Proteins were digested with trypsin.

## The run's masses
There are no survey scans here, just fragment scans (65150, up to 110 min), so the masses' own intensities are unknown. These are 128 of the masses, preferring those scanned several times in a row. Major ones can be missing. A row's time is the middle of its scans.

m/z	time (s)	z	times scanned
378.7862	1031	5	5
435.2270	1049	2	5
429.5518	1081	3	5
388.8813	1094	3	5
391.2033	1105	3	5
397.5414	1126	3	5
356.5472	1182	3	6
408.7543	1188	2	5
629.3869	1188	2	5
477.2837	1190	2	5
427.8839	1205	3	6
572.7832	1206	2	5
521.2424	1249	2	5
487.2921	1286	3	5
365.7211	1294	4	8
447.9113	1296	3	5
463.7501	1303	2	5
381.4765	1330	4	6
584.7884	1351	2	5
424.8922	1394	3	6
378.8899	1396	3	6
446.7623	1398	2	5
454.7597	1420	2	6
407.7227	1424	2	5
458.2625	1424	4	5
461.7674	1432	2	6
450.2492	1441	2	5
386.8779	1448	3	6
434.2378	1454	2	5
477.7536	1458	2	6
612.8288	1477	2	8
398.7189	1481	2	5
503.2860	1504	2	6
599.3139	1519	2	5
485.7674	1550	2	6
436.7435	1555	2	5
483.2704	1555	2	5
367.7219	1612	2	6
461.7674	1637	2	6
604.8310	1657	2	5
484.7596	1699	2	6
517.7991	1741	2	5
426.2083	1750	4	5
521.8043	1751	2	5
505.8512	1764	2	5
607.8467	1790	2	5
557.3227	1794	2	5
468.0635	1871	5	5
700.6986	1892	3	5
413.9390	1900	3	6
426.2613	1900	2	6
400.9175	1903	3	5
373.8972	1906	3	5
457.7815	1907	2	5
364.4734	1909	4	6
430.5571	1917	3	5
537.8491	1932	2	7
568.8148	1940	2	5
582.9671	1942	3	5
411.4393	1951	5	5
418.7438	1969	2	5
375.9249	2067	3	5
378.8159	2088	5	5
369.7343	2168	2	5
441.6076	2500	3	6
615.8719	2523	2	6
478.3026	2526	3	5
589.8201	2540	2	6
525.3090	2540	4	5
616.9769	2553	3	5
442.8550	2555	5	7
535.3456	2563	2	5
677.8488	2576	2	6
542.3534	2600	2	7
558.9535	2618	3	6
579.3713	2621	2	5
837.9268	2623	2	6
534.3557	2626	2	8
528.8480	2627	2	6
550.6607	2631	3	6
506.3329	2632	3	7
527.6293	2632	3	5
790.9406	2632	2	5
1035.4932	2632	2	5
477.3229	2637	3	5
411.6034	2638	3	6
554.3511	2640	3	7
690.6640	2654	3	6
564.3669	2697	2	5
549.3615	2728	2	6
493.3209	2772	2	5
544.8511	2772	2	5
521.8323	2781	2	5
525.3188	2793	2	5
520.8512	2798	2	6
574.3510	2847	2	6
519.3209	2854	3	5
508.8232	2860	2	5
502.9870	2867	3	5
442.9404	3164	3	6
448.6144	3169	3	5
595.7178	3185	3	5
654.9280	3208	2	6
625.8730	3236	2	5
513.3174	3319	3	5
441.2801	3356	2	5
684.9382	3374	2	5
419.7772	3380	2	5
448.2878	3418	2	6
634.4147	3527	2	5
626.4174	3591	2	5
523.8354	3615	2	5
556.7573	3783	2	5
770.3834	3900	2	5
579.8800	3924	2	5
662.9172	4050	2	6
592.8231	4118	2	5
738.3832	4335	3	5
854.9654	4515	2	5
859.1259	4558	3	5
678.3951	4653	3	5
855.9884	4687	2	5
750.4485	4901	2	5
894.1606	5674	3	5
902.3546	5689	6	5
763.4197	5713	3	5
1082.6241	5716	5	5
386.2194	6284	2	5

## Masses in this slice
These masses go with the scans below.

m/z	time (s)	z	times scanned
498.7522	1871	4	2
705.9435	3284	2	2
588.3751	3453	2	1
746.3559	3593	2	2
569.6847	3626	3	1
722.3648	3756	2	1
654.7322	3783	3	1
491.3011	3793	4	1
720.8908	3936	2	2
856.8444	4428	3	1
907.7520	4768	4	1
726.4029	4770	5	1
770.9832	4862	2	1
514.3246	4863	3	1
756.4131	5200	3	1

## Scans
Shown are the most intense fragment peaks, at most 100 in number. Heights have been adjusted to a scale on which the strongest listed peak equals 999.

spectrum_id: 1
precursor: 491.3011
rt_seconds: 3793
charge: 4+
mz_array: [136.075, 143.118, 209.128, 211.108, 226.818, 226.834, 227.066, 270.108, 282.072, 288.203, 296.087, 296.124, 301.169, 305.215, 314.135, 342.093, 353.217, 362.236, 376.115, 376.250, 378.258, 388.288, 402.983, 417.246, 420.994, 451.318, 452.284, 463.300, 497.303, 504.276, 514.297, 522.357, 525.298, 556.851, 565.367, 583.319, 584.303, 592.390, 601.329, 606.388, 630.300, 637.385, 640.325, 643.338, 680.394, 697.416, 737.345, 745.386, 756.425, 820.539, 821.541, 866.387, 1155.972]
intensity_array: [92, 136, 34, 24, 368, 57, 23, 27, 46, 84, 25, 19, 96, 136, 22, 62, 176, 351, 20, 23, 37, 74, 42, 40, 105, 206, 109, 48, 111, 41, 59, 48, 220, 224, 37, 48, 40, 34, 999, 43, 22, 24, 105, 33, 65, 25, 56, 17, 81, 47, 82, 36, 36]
Leading candidate: [TMTpro]-FIDK[TMTpro]VNDAK[TMTpro]
Assignment confidence: 0.99
Explained peaks:
  305.215 cleaved tag
  451.318 y1
  452.284 b1
  522.357 y2
  556.851 b4^2+
  565.367 b2
  606.388 b5^2+
  637.385 y3
  680.394 b3

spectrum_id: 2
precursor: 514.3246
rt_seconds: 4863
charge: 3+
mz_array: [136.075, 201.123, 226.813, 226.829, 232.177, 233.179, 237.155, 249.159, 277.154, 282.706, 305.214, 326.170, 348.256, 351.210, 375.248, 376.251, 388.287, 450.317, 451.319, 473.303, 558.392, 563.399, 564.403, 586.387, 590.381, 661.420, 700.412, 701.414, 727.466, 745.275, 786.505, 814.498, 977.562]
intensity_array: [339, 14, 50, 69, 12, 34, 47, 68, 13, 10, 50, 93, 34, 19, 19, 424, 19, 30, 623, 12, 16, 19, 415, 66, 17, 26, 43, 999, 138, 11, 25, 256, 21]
Leading candidate: [TMTpro]-APLDIYLK[TMTpro]
Assignment confidence: 0.99
Explained peaks:
  136.075 Y immonium
  249.159 int IY-28
  277.154 int IY
  282.706 y2^2+
  305.214 cleaved tag
  326.170 int PLD
  348.256 a1
  376.251 b1
  451.319 y1
  473.303 b2
  558.392 a3
  564.403 y2
  586.387 b3
  701.414 b4
  727.466 y3
  786.505 a5
  814.498 b5
  977.562 b6

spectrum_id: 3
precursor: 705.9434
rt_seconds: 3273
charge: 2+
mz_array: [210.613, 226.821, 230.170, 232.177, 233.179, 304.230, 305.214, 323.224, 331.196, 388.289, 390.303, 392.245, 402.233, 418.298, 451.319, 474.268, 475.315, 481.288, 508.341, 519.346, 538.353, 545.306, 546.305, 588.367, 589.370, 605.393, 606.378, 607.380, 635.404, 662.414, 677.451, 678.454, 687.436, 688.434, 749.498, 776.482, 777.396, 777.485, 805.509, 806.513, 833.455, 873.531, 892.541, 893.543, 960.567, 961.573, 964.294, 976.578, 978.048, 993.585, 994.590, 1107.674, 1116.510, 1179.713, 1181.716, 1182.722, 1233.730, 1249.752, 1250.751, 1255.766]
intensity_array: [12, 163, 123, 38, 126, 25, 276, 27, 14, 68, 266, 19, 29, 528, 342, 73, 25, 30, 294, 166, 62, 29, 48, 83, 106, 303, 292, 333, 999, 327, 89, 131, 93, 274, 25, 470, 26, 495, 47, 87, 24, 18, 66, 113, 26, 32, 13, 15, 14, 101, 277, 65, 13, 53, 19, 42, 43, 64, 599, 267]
Leading candidate: [TMTpro]-ITSVAPSK[TMTpro]
Assignment confidence: 0.85
Explained peaks:
  305.214 cleaved tag
  390.303 a1
  418.298 b1
  451.319 y1
  519.346 b2
  538.353 y2
  588.367 b3-18
  606.378 b3
  635.404 y3
  687.436 b4-18
  688.434 y4-18
  776.482 b5
  805.509 y5
  873.531 b6
  892.541 y6
  960.567 b7
  993.585 y7

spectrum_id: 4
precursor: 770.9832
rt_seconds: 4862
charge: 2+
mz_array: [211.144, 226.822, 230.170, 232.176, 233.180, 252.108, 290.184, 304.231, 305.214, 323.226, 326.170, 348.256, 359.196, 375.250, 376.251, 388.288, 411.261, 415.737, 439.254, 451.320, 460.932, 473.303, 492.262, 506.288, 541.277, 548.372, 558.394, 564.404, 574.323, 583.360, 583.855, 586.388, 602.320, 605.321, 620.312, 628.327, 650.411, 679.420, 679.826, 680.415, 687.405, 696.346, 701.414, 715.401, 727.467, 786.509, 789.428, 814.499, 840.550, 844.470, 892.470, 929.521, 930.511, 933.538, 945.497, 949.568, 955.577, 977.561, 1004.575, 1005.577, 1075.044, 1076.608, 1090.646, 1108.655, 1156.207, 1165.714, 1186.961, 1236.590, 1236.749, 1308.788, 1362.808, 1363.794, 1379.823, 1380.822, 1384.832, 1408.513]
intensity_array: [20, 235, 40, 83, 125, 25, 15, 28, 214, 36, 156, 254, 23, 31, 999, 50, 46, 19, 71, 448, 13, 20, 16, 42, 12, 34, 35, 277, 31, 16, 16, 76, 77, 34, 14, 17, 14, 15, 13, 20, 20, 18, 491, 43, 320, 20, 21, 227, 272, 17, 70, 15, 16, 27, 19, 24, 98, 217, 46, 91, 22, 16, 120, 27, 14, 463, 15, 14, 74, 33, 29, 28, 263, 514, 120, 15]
Same neutral mass as scan 2, in a different charge state and at about the same time. Shared peaks include that scan's b2, b3, b4, b5, b6, y1, y2 and y3.
Leading candidate: [TMTpro]-APLDIYLK[TMTpro]
Assignment confidence: 0.99
Explained peaks:
  211.144 int PL
  305.214 cleaved tag
  326.170 int PLD
  348.256 a1
  376.251 b1
  439.254 int PLDI
  451.320 y1
  473.303 b2
  558.394 a3
  564.404 y2
  583.360 y7^2+
  586.388 b3
  602.320 int PLDIY
  701.414 b4
  715.401 int PLDIYL
  727.467 y3
  786.509 a5
  814.499 b5
  840.550 y4
  949.568 a6
  955.577 y5
  977.561 b6
  1090.646 b7
  1165.714 y7

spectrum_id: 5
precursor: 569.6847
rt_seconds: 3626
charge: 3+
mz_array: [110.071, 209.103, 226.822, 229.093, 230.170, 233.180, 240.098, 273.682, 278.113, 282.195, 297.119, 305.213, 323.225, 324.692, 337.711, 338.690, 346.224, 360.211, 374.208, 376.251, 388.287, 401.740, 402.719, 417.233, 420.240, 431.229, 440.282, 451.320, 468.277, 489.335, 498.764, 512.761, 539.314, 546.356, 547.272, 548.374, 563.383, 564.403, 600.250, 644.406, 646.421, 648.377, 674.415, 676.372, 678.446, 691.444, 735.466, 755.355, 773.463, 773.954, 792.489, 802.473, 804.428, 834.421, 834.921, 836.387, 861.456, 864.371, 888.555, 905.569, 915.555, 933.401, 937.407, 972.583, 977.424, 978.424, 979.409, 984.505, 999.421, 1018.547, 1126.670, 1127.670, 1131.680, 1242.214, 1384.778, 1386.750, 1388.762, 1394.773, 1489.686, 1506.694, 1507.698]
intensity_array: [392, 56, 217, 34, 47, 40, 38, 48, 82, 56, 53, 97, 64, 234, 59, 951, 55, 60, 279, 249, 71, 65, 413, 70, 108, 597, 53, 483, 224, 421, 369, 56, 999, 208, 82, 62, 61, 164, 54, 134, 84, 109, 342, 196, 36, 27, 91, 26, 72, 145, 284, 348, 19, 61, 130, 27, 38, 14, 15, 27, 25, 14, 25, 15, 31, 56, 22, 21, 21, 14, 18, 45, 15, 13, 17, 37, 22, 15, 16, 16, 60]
Leading candidate: [TMTpro]-AIGQQIGGNLK[TMTpro]
Assignment confidence: 0.99
Explained peaks:
  229.093 int GGN
  305.213 cleaved tag
  376.251 b1
  451.320 y1
  489.335 b2
  546.356 b3
  564.403 y2
  646.421 a4
  674.415 b4
  678.446 y3
  735.466 y4
  792.489 y5
  802.473 b5
  905.569 y6
  915.555 b6
  972.583 b7

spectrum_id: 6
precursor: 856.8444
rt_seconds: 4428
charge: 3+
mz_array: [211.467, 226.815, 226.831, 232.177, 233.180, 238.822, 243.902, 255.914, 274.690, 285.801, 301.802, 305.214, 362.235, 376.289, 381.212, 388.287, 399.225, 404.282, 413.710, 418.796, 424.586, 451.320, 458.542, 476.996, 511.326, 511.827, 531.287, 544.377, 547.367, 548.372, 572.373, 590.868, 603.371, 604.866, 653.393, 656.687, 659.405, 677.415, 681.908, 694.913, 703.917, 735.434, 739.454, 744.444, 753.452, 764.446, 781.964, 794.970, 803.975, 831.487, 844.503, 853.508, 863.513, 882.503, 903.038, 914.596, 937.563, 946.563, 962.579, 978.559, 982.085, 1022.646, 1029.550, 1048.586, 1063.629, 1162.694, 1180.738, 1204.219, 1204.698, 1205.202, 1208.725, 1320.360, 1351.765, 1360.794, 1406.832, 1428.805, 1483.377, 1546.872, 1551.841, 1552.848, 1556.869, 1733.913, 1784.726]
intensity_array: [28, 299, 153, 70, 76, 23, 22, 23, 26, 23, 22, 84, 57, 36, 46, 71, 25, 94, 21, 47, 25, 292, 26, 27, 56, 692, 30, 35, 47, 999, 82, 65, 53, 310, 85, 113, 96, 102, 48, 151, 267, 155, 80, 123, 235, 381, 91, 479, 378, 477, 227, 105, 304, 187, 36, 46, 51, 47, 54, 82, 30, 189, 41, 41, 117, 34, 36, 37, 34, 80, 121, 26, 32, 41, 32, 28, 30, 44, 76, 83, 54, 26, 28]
Leading candidate: [TMTpro]-VK[TMTpro]ADWPTVTVVSEPK[TMTpro]
Assignment confidence: 0.99
Explained peaks:
  274.690 y2^2+
  305.214 cleaved tag
  376.289 a1
  399.225 int PTVT
  404.282 b1
  418.796 b2^2+
  451.320 y1
  511.827 b4^2+
  548.372 y2
  604.866 b5^2+
  653.393 b6^2+
  659.405 y3-18
  677.415 y3
  694.913 b7-18^2+
  703.917 b7^2+
  744.444 b8-18^2+
  753.452 b8^2+
  764.446 y4
  794.970 b9-18^2+
  803.975 b9^2+
  844.503 b10-18^2+
  853.508 b10^2+
  863.513 y5
  903.038 b11^2+
  946.563 b12^2+
  962.579 y6
  1022.646 b4
  1063.629 y7
  1162.694 y8
  1180.738 a5
  1208.725 b5
  1360.794 y10
  1406.832 b7
  1546.872 y11

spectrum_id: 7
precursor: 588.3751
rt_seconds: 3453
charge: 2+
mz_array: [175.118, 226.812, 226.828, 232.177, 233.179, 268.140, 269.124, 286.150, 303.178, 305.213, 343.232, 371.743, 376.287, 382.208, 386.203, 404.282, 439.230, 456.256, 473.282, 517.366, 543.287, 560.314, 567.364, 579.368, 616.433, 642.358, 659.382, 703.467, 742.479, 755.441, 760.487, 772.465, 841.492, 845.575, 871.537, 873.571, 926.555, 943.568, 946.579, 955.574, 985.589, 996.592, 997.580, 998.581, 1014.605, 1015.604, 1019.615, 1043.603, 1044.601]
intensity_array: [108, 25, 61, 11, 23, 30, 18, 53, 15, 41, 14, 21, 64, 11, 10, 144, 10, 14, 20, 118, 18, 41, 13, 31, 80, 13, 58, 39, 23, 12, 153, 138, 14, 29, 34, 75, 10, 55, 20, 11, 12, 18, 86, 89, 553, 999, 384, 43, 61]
Leading candidate: [TMTpro]-VIVSGLQR
Assignment confidence: 0.98
Explained peaks:
  175.118 y1
  286.150 y2-17
  303.178 y2
  305.213 cleaved tag
  376.287 a1
  386.203 int SGLQ
  404.282 b1
  456.256 y4-17
  473.282 y4
  517.366 b2
  543.287 y5-17
  560.314 y5
  579.368 parent-18^2+
  616.433 b3
  642.358 y6-17
  659.382 y6
  703.467 b4
  742.479 b5-18
  755.441 y7-17
  760.487 b5
  772.465 y7
  845.575 a6
  873.571 b6

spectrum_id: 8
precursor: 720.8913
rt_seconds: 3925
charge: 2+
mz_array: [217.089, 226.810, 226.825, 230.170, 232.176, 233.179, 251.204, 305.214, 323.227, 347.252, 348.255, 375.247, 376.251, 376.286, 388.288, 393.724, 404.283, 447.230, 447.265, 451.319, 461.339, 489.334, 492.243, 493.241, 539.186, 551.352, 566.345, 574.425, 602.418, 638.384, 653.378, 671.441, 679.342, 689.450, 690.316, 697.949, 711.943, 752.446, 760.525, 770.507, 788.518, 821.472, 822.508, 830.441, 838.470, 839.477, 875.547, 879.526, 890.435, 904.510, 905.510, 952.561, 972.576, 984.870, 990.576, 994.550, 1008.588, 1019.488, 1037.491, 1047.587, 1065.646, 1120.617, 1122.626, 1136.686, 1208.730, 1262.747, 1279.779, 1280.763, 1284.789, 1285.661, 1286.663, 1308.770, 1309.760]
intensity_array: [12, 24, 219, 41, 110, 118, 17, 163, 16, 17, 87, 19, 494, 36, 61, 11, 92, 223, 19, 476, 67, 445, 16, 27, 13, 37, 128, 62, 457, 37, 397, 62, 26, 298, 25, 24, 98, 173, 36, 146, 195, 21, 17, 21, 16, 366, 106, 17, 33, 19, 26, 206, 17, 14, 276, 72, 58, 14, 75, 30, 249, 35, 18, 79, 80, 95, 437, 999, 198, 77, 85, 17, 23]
Leading candidate: [TMTpro]-VFSLAGDASNR
Assignment confidence: 0.90
Explained peaks:
  305.214 cleaved tag
  376.286 a1
  404.283 b1
  447.230 y4
  551.352 b2
  638.384 b3
  690.316 y7
  822.508 b5
  879.526 b6
  890.435 y9
  994.550 b7
  1019.488 y10-18
  1037.491 y10
  1047.587 b8-18
Probably mixed in: [TMTpro]-ALLSVSDK[TMTpro], 2+, precursor 720.95. Ions: y1 451.319, b2 489.334, y2 566.345, b3 602.418, y3 653.378, b4 689.450, y4 752.446, b5 788.518, y5 839.477, b6 875.547, y6 952.561, b7 990.576, y7 1065.646

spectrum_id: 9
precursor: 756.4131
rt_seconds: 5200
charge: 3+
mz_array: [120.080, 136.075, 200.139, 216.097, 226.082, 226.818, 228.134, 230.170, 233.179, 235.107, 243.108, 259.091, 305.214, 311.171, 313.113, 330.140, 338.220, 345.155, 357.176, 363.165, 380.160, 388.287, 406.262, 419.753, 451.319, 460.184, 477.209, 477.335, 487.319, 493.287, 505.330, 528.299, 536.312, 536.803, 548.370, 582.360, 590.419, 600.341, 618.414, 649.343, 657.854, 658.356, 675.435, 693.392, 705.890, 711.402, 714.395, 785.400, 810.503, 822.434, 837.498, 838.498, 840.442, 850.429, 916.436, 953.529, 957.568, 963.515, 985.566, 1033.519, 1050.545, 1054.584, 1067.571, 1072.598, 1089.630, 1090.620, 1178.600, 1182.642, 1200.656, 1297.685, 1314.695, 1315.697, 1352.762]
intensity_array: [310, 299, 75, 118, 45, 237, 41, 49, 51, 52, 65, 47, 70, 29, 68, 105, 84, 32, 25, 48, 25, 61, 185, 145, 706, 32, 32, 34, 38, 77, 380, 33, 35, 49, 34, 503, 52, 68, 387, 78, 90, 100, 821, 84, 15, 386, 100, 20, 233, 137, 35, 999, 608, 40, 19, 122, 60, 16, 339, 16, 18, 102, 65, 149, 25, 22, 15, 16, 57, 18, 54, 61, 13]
Leading candidate: [TMTpro]-TVIGYFSQNIEEMK[TMTpro]
Assignment confidence: 0.99
Explained peaks:
  120.080 F immonium
  136.075 Y immonium
  200.139 int NI-28
  216.097 int SQ
  228.134 int NI
  235.107 int FS
  243.108 int QN
  259.091 int EE
  305.214 cleaved tag
  330.140 int SQN
  345.155 int FSQ-18
  357.176 int NIE
  363.165 int FSQ
  406.262 b1
  451.319 y1
  477.209 int FSQN
  477.335 a2
  487.319 b2-18
  505.330 b2
  582.360 y2
  590.419 a3
  618.414 b3
  675.435 b4
  693.392 y3-18
  711.402 y3
  810.503 a5
  822.434 y4-18
  838.498 b5
  840.442 y4
  953.529 y5
  957.568 a6
  985.566 b6
  1050.545 y6-17
  1054.584 b7-18
  1067.571 y6
  1072.598 b7
  1178.600 y7-17
  1182.642 b8-18
  1200.656 b8
  1314.695 b9
  1315.697 b9 iso1

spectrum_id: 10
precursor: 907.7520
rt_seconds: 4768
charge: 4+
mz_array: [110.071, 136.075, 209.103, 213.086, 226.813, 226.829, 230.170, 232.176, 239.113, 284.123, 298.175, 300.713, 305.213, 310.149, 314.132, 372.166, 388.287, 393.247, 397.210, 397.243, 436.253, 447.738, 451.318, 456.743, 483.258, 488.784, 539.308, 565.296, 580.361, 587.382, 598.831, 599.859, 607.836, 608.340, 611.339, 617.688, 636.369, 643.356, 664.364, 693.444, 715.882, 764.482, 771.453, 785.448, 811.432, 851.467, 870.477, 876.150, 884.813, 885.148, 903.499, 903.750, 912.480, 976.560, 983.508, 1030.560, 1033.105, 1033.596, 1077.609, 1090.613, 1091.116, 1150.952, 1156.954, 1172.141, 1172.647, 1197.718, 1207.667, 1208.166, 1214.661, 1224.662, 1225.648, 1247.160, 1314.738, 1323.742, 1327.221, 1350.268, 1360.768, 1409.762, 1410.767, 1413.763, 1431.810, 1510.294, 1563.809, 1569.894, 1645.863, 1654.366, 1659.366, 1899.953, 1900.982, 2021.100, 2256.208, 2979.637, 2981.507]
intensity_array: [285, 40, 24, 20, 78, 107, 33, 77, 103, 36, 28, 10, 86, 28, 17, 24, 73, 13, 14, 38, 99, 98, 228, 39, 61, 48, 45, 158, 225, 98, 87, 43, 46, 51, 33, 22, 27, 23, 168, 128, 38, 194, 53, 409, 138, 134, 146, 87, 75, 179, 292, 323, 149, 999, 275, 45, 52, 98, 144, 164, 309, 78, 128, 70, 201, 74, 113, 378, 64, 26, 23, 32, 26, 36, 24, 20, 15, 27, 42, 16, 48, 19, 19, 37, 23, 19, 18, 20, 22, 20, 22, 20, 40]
Leading candidate: [TMTpro]-MEVFTAPGK[TMTpro]PTVVVDYAHTPDALEK[TMTpro]
Assignment confidence: 0.99
Explained peaks:
  110.071 H immonium
  136.075 Y immonium
  209.103 int AH
  213.086 int PD
  239.113 int HT
  284.123 int PDA
  298.175 int PTV
  305.213 cleaved tag
  310.149 int AHT
  314.132 int TPD
  372.166 int YAH
  397.210 int PDAL
  397.243 int PTVV
  436.253 b1
  451.318 y1
  488.784 y6^2+
  539.308 y7^2+
  565.296 b2
  580.361 y2
  587.382 int PGK[TMTpro]
  598.831 y8-18^2+
  607.836 y8^2+
  608.340 y8^2+ iso1
  611.339 int PTVVVD
  636.369 a3
  643.356 y9^2+
  664.364 b3
  693.444 y3
  715.882 y10-18^2+
  764.482 y4
  785.448 b9^2+
  811.432 b4
  884.813 b19^3+
  885.148 b19^3+ iso1
  903.499 parent-17^4+
  903.750 parent-17^4+ iso1
  912.480 b5
  976.560 y6
  983.508 b6
  1033.105 b14^2+
  1077.609 y7
  1090.613 b15^2+
  1091.116 b15^2+ iso1
  1172.141 b16^2+
  1207.667 b17^2+
  1214.661 y8
  1314.738 y19-17^2+
  1569.894 b9

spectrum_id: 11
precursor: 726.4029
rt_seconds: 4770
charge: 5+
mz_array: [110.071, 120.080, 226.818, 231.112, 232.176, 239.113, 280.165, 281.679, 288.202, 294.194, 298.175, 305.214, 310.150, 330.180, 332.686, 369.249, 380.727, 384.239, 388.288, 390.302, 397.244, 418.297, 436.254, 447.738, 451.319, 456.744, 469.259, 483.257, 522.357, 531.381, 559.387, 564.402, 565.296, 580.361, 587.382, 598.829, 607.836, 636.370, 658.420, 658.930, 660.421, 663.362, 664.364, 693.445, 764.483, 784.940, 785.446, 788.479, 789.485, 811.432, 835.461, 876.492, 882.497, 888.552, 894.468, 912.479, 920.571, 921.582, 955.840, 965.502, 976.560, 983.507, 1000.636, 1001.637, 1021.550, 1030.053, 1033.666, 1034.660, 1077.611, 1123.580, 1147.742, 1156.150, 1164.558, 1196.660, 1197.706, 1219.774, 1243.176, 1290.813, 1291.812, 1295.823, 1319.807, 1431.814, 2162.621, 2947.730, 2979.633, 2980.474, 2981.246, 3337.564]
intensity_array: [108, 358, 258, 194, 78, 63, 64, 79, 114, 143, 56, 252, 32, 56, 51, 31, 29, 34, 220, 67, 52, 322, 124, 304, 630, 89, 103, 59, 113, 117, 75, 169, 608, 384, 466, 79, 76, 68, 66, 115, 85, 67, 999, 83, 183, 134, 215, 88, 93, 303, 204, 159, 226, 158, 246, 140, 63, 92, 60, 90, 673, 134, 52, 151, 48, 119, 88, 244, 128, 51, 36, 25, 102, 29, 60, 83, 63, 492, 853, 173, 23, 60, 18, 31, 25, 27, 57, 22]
The same neutral mass as scan 10, at another charge and at about the same time. Recurring here: that scan's b9^2+, y1, y2, y3, y4, y6, y7 and y8^2+.
Leading candidate: [TMTpro]-MEVFTAPGK[TMTpro]PTVVVDYAHTPDALEK[TMTpro]
Assignment confidence: 0.99
Explained peaks:
  110.071 H immonium
  120.080 F immonium
  239.113 int HT
  280.165 int PTV-18
  281.679 y2-18^2+
  298.175 int PTV
  305.214 cleaved tag
  310.150 int AHT
  397.244 int PTVV
  436.254 b1
  451.319 y1
  565.296 b2
  580.361 y2
  587.382 int PGK[TMTpro]
  598.829 y8-18^2+
  607.836 y8^2+
  636.370 a3
  658.420 int APGK[TMTpro]
  664.364 b3
  693.445 y3
  764.483 y4
  785.446 b9^2+
  811.432 b4
  882.497 y19^3+
  894.468 b5-18
  912.479 b5
  965.502 b6-18
  976.560 y6
  1030.053 y16^2+
  1077.611 y7
  1196.660 y8-18
Probably mixed in: [TMTpro]-IIEQVLK[TMTpro], 2+, precursor 725.98. Ions: b2 531.381, y2 564.402, b3 660.421, b4 788.479, y5 920.571, b6 1000.636

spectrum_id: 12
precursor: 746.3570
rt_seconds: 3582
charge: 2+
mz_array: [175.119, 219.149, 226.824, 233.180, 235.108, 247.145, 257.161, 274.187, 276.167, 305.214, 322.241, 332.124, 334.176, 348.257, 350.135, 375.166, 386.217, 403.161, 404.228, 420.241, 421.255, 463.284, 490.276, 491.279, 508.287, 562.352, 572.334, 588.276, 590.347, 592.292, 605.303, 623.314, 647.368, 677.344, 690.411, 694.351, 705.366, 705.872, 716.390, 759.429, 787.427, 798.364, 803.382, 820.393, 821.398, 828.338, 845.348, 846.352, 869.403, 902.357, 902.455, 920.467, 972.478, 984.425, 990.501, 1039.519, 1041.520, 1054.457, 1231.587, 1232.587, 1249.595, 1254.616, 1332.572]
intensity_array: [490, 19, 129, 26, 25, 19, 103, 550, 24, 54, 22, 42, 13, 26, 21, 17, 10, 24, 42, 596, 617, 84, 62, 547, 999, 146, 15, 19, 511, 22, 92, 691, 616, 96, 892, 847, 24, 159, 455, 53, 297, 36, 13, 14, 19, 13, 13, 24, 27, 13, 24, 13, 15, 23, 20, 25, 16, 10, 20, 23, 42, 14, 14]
Leading candidate: [TMTpro]-DAVGC[Trioxidation]ADSFVR
Assignment confidence: 0.90
Explained peaks:
  175.119 y1
  219.149 int FV-28
  235.108 int SF
  247.145 int FV
  257.161 y2-17
  274.187 y2
  305.214 cleaved tag
  332.124 int DSF-18
  334.176 int SFV
  350.135 int DSF
  404.228 y3-17
  420.241 b1
  421.255 y3
  463.284 a2
  490.276 y4-18
  491.279 b2
  508.287 y4
  562.352 a3
  572.334 b3-18
  590.347 b3
  605.303 y5-18
  623.314 y5
  647.368 b4
  694.351 y6
  798.364 b5
  845.348 y7
  869.403 b6
  984.425 b7
  1054.457 y10-18

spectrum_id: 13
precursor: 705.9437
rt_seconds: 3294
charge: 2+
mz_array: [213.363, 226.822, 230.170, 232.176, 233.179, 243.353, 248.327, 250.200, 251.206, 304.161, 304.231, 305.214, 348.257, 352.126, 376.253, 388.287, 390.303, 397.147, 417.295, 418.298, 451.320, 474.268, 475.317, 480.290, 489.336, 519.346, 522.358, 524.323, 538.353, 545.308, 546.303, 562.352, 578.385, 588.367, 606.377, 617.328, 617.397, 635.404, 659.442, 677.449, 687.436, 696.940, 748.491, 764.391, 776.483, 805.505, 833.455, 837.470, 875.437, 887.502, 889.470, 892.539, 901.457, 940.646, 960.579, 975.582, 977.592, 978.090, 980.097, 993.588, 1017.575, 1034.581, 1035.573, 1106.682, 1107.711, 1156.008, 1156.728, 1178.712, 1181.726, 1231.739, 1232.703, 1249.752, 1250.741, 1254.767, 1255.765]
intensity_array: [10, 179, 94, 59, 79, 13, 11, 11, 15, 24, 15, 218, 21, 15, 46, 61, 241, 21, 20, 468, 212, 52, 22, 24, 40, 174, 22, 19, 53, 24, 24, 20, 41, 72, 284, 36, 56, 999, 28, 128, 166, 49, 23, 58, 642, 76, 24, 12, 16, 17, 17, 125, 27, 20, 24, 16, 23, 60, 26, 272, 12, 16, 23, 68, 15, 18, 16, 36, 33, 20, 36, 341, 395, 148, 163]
Same precursor as scan 3 and at about the same time. The peaks in common include that scan's b3, b5, y1, y2, y3, y5, y6 and y7.
Leading candidate: [TMTpro]-ITSVAPSK[TMTpro]
Assignment confidence: 0.85
Explained peaks:
  305.214 cleaved tag
  390.303 a1
  418.298 b1
  451.320 y1
  519.346 b2
  538.353 y2
  578.385 a3
  588.367 b3-18
  606.377 b3
  617.397 y3-18
  635.404 y3
  687.436 b4-18
  696.940 parent-18^2+
  748.491 a5
  776.483 b5
  805.505 y5
  892.539 y6
  975.582 y7-18
  993.588 y7

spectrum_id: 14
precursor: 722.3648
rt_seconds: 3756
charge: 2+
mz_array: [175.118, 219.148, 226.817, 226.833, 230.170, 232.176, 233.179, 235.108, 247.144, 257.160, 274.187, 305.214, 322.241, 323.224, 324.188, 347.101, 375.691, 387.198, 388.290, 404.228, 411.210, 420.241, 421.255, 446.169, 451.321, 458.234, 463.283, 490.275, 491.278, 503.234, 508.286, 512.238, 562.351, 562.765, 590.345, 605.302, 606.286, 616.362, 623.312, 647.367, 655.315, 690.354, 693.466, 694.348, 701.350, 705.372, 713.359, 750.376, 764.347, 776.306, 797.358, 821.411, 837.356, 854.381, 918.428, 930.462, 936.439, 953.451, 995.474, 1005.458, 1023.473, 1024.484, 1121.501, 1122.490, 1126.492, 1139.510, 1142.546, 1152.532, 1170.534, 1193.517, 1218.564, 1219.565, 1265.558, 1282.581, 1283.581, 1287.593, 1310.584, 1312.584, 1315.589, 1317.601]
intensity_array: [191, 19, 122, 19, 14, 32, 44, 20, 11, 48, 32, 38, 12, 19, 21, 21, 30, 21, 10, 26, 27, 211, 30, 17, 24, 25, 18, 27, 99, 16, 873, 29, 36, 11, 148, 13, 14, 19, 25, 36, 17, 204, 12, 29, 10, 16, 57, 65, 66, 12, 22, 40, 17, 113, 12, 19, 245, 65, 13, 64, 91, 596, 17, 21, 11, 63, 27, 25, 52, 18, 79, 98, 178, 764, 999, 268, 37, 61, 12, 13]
Against scan 12, this peptide measures about 47.98 Da lighter. Shared peaks include scan 12's b3, b4, y1, y2, y3, y4, y5 and y6. Shifted by that mass: that scan's b5 to 750.376, b6 to 821.411, b7 to 936.439, y7 to 797.358.
Leading candidate: [TMTpro]-DAVGCADSFVR
Assignment confidence: 0.99
Explained peaks:
  175.118 y1
  219.148 int FV-28
  235.108 int SF
  247.144 int FV
  257.160 y2-17
  274.187 y2
  305.214 cleaved tag
  347.101 int GCAD
  404.228 y3-17
  420.241 b1
  421.255 y3
  463.283 a2
  490.275 y4-18
  491.278 b2
  508.286 y4
  562.351 a3
  590.345 b3
  605.302 y5-18
  606.286 y5-17
  623.312 y5
  647.367 b4
  694.348 y6
  713.359 parent-18^2+
  750.376 b5
  797.358 y7
  821.411 b6
  837.356 y8-17
  854.381 y8
  918.428 b7-18
  936.439 b7
  953.451 y9
  995.474 a8
  1005.458 b8-18
  1023.473 b8
  1024.484 y10
  1142.546 a9
  1152.532 b9-18
  1170.534 b9

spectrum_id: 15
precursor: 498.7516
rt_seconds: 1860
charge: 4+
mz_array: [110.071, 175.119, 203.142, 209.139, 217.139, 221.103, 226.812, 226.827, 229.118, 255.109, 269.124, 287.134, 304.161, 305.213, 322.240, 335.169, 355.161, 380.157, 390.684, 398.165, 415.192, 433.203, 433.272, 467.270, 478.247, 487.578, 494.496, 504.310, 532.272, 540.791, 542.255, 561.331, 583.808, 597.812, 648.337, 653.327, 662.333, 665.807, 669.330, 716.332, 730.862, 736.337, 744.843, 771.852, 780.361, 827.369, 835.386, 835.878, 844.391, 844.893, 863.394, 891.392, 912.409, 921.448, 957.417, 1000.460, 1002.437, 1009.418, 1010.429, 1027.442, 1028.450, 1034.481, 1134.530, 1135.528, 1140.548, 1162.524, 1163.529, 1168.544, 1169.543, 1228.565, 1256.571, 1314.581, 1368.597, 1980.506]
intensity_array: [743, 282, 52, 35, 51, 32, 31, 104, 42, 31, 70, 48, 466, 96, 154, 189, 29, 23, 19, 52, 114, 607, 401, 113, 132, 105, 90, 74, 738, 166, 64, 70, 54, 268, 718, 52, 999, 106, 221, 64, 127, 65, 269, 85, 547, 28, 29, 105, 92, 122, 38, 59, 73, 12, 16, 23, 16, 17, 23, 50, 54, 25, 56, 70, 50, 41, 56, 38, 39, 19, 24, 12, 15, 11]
Leading candidate: [TMTpro]-QAGTFRDNEHVEER
Assignment confidence: 0.99
Explained peaks:
  110.071 H immonium
  175.119 y1
  229.118 int VE
  287.134 y2-17
  304.161 y2
  305.213 cleaved tag
  335.169 y5^2+
  390.684 y6-18^2+
  415.192 y3-18
  433.203 y3
  433.272 b1
  487.578 b10^3+
  494.496 parent-17^4+
  504.310 b2
  532.272 y4
  540.791 b7^2+
  561.331 b3
  597.812 b8^2+
  653.327 b9-18^2+
  662.333 b9^2+
  665.807 y10^2+
  669.330 y5
  716.332 y11^2+
  730.862 b10^2+
  736.337 y12-17^2+
  744.843 y12^2+
  771.852 y13-17^2+
  780.361 y13^2+
  912.409 y7
  1027.442 y8
  1028.450 y8 iso1

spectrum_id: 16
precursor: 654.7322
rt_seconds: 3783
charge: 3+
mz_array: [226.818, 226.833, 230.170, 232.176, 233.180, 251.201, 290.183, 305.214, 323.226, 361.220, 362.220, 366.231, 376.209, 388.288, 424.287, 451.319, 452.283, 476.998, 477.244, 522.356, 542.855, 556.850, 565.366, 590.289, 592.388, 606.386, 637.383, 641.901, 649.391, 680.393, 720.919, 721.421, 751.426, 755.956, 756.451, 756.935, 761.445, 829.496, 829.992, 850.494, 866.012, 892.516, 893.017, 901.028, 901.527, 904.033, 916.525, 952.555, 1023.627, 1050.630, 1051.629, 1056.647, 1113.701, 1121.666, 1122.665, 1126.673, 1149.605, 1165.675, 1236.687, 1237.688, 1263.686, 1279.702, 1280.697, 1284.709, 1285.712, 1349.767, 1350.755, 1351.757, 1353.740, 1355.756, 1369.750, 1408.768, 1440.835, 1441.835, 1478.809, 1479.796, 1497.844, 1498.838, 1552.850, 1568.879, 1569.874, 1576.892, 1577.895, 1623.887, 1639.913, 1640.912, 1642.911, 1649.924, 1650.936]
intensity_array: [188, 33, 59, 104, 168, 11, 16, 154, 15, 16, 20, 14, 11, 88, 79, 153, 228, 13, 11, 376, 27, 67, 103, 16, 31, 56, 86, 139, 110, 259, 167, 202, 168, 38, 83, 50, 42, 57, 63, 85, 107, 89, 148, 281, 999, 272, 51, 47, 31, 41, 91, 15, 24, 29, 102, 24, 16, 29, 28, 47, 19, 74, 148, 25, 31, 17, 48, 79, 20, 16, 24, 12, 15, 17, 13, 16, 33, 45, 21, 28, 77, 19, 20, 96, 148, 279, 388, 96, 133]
Same neutral mass as scan 1, at another charge and at about the same time. Recurring here: scan 1's b1, b2, b3, b4^2+, b5^2+, y1, y2 and y3.
Leading candidate: [TMTpro]-FIDK[TMTpro]VNDAK[TMTpro]
Assignment confidence: 0.99
Explained peaks:
  305.214 cleaved tag
  424.287 a1
  451.319 y1
  452.283 b1
  522.356 y2
  556.850 b4^2+
  565.366 b2
  606.386 b5^2+
  637.383 y3
  641.901 y6^2+
  680.393 b3
  720.919 b7^2+
  721.421 b7^2+ iso1
  751.426 y4
  755.956 y8^2+
  761.445 int DK[TMTpro]VN
  850.494 y5
  1440.835 b7
  1441.835 b7 iso1

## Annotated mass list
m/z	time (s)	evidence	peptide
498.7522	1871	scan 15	[TMTpro]-QAGTFRDNEHVEER
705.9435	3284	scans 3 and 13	[TMTpro]-ITSVAPSK[TMTpro]
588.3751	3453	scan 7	[TMTpro]-VIVSGLQR
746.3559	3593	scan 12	[TMTpro]-DAVGC[Trioxidation]ADSFVR
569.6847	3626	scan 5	[TMTpro]-AIGQQIGGNLK[TMTpro]
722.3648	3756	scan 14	[TMTpro]-DAVGCADSFVR
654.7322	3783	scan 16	[TMTpro]-FIDK[TMTpro]VNDAK[TMTpro]
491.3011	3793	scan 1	[TMTpro]-FIDK[TMTpro]VNDAK[TMTpro]
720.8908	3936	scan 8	[TMTpro]-VFSLAGDASNR
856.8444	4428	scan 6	[TMTpro]-VK[TMTpro]ADWPTVTVVSEPK[TMTpro]
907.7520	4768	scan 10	[TMTpro]-MEVFTAPGK[TMTpro]PTVVVDYAHTPDALEK[TMTpro]
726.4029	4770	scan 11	[TMTpro]-MEVFTAPGK[TMTpro]PTVVVDYAHTPDALEK[TMTpro]
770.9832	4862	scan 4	[TMTpro]-APLDIYLK[TMTpro]
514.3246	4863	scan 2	[TMTpro]-APLDIYLK[TMTpro]
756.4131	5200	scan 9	[TMTpro]-TVIGYFSQNIEEMK[TMTpro]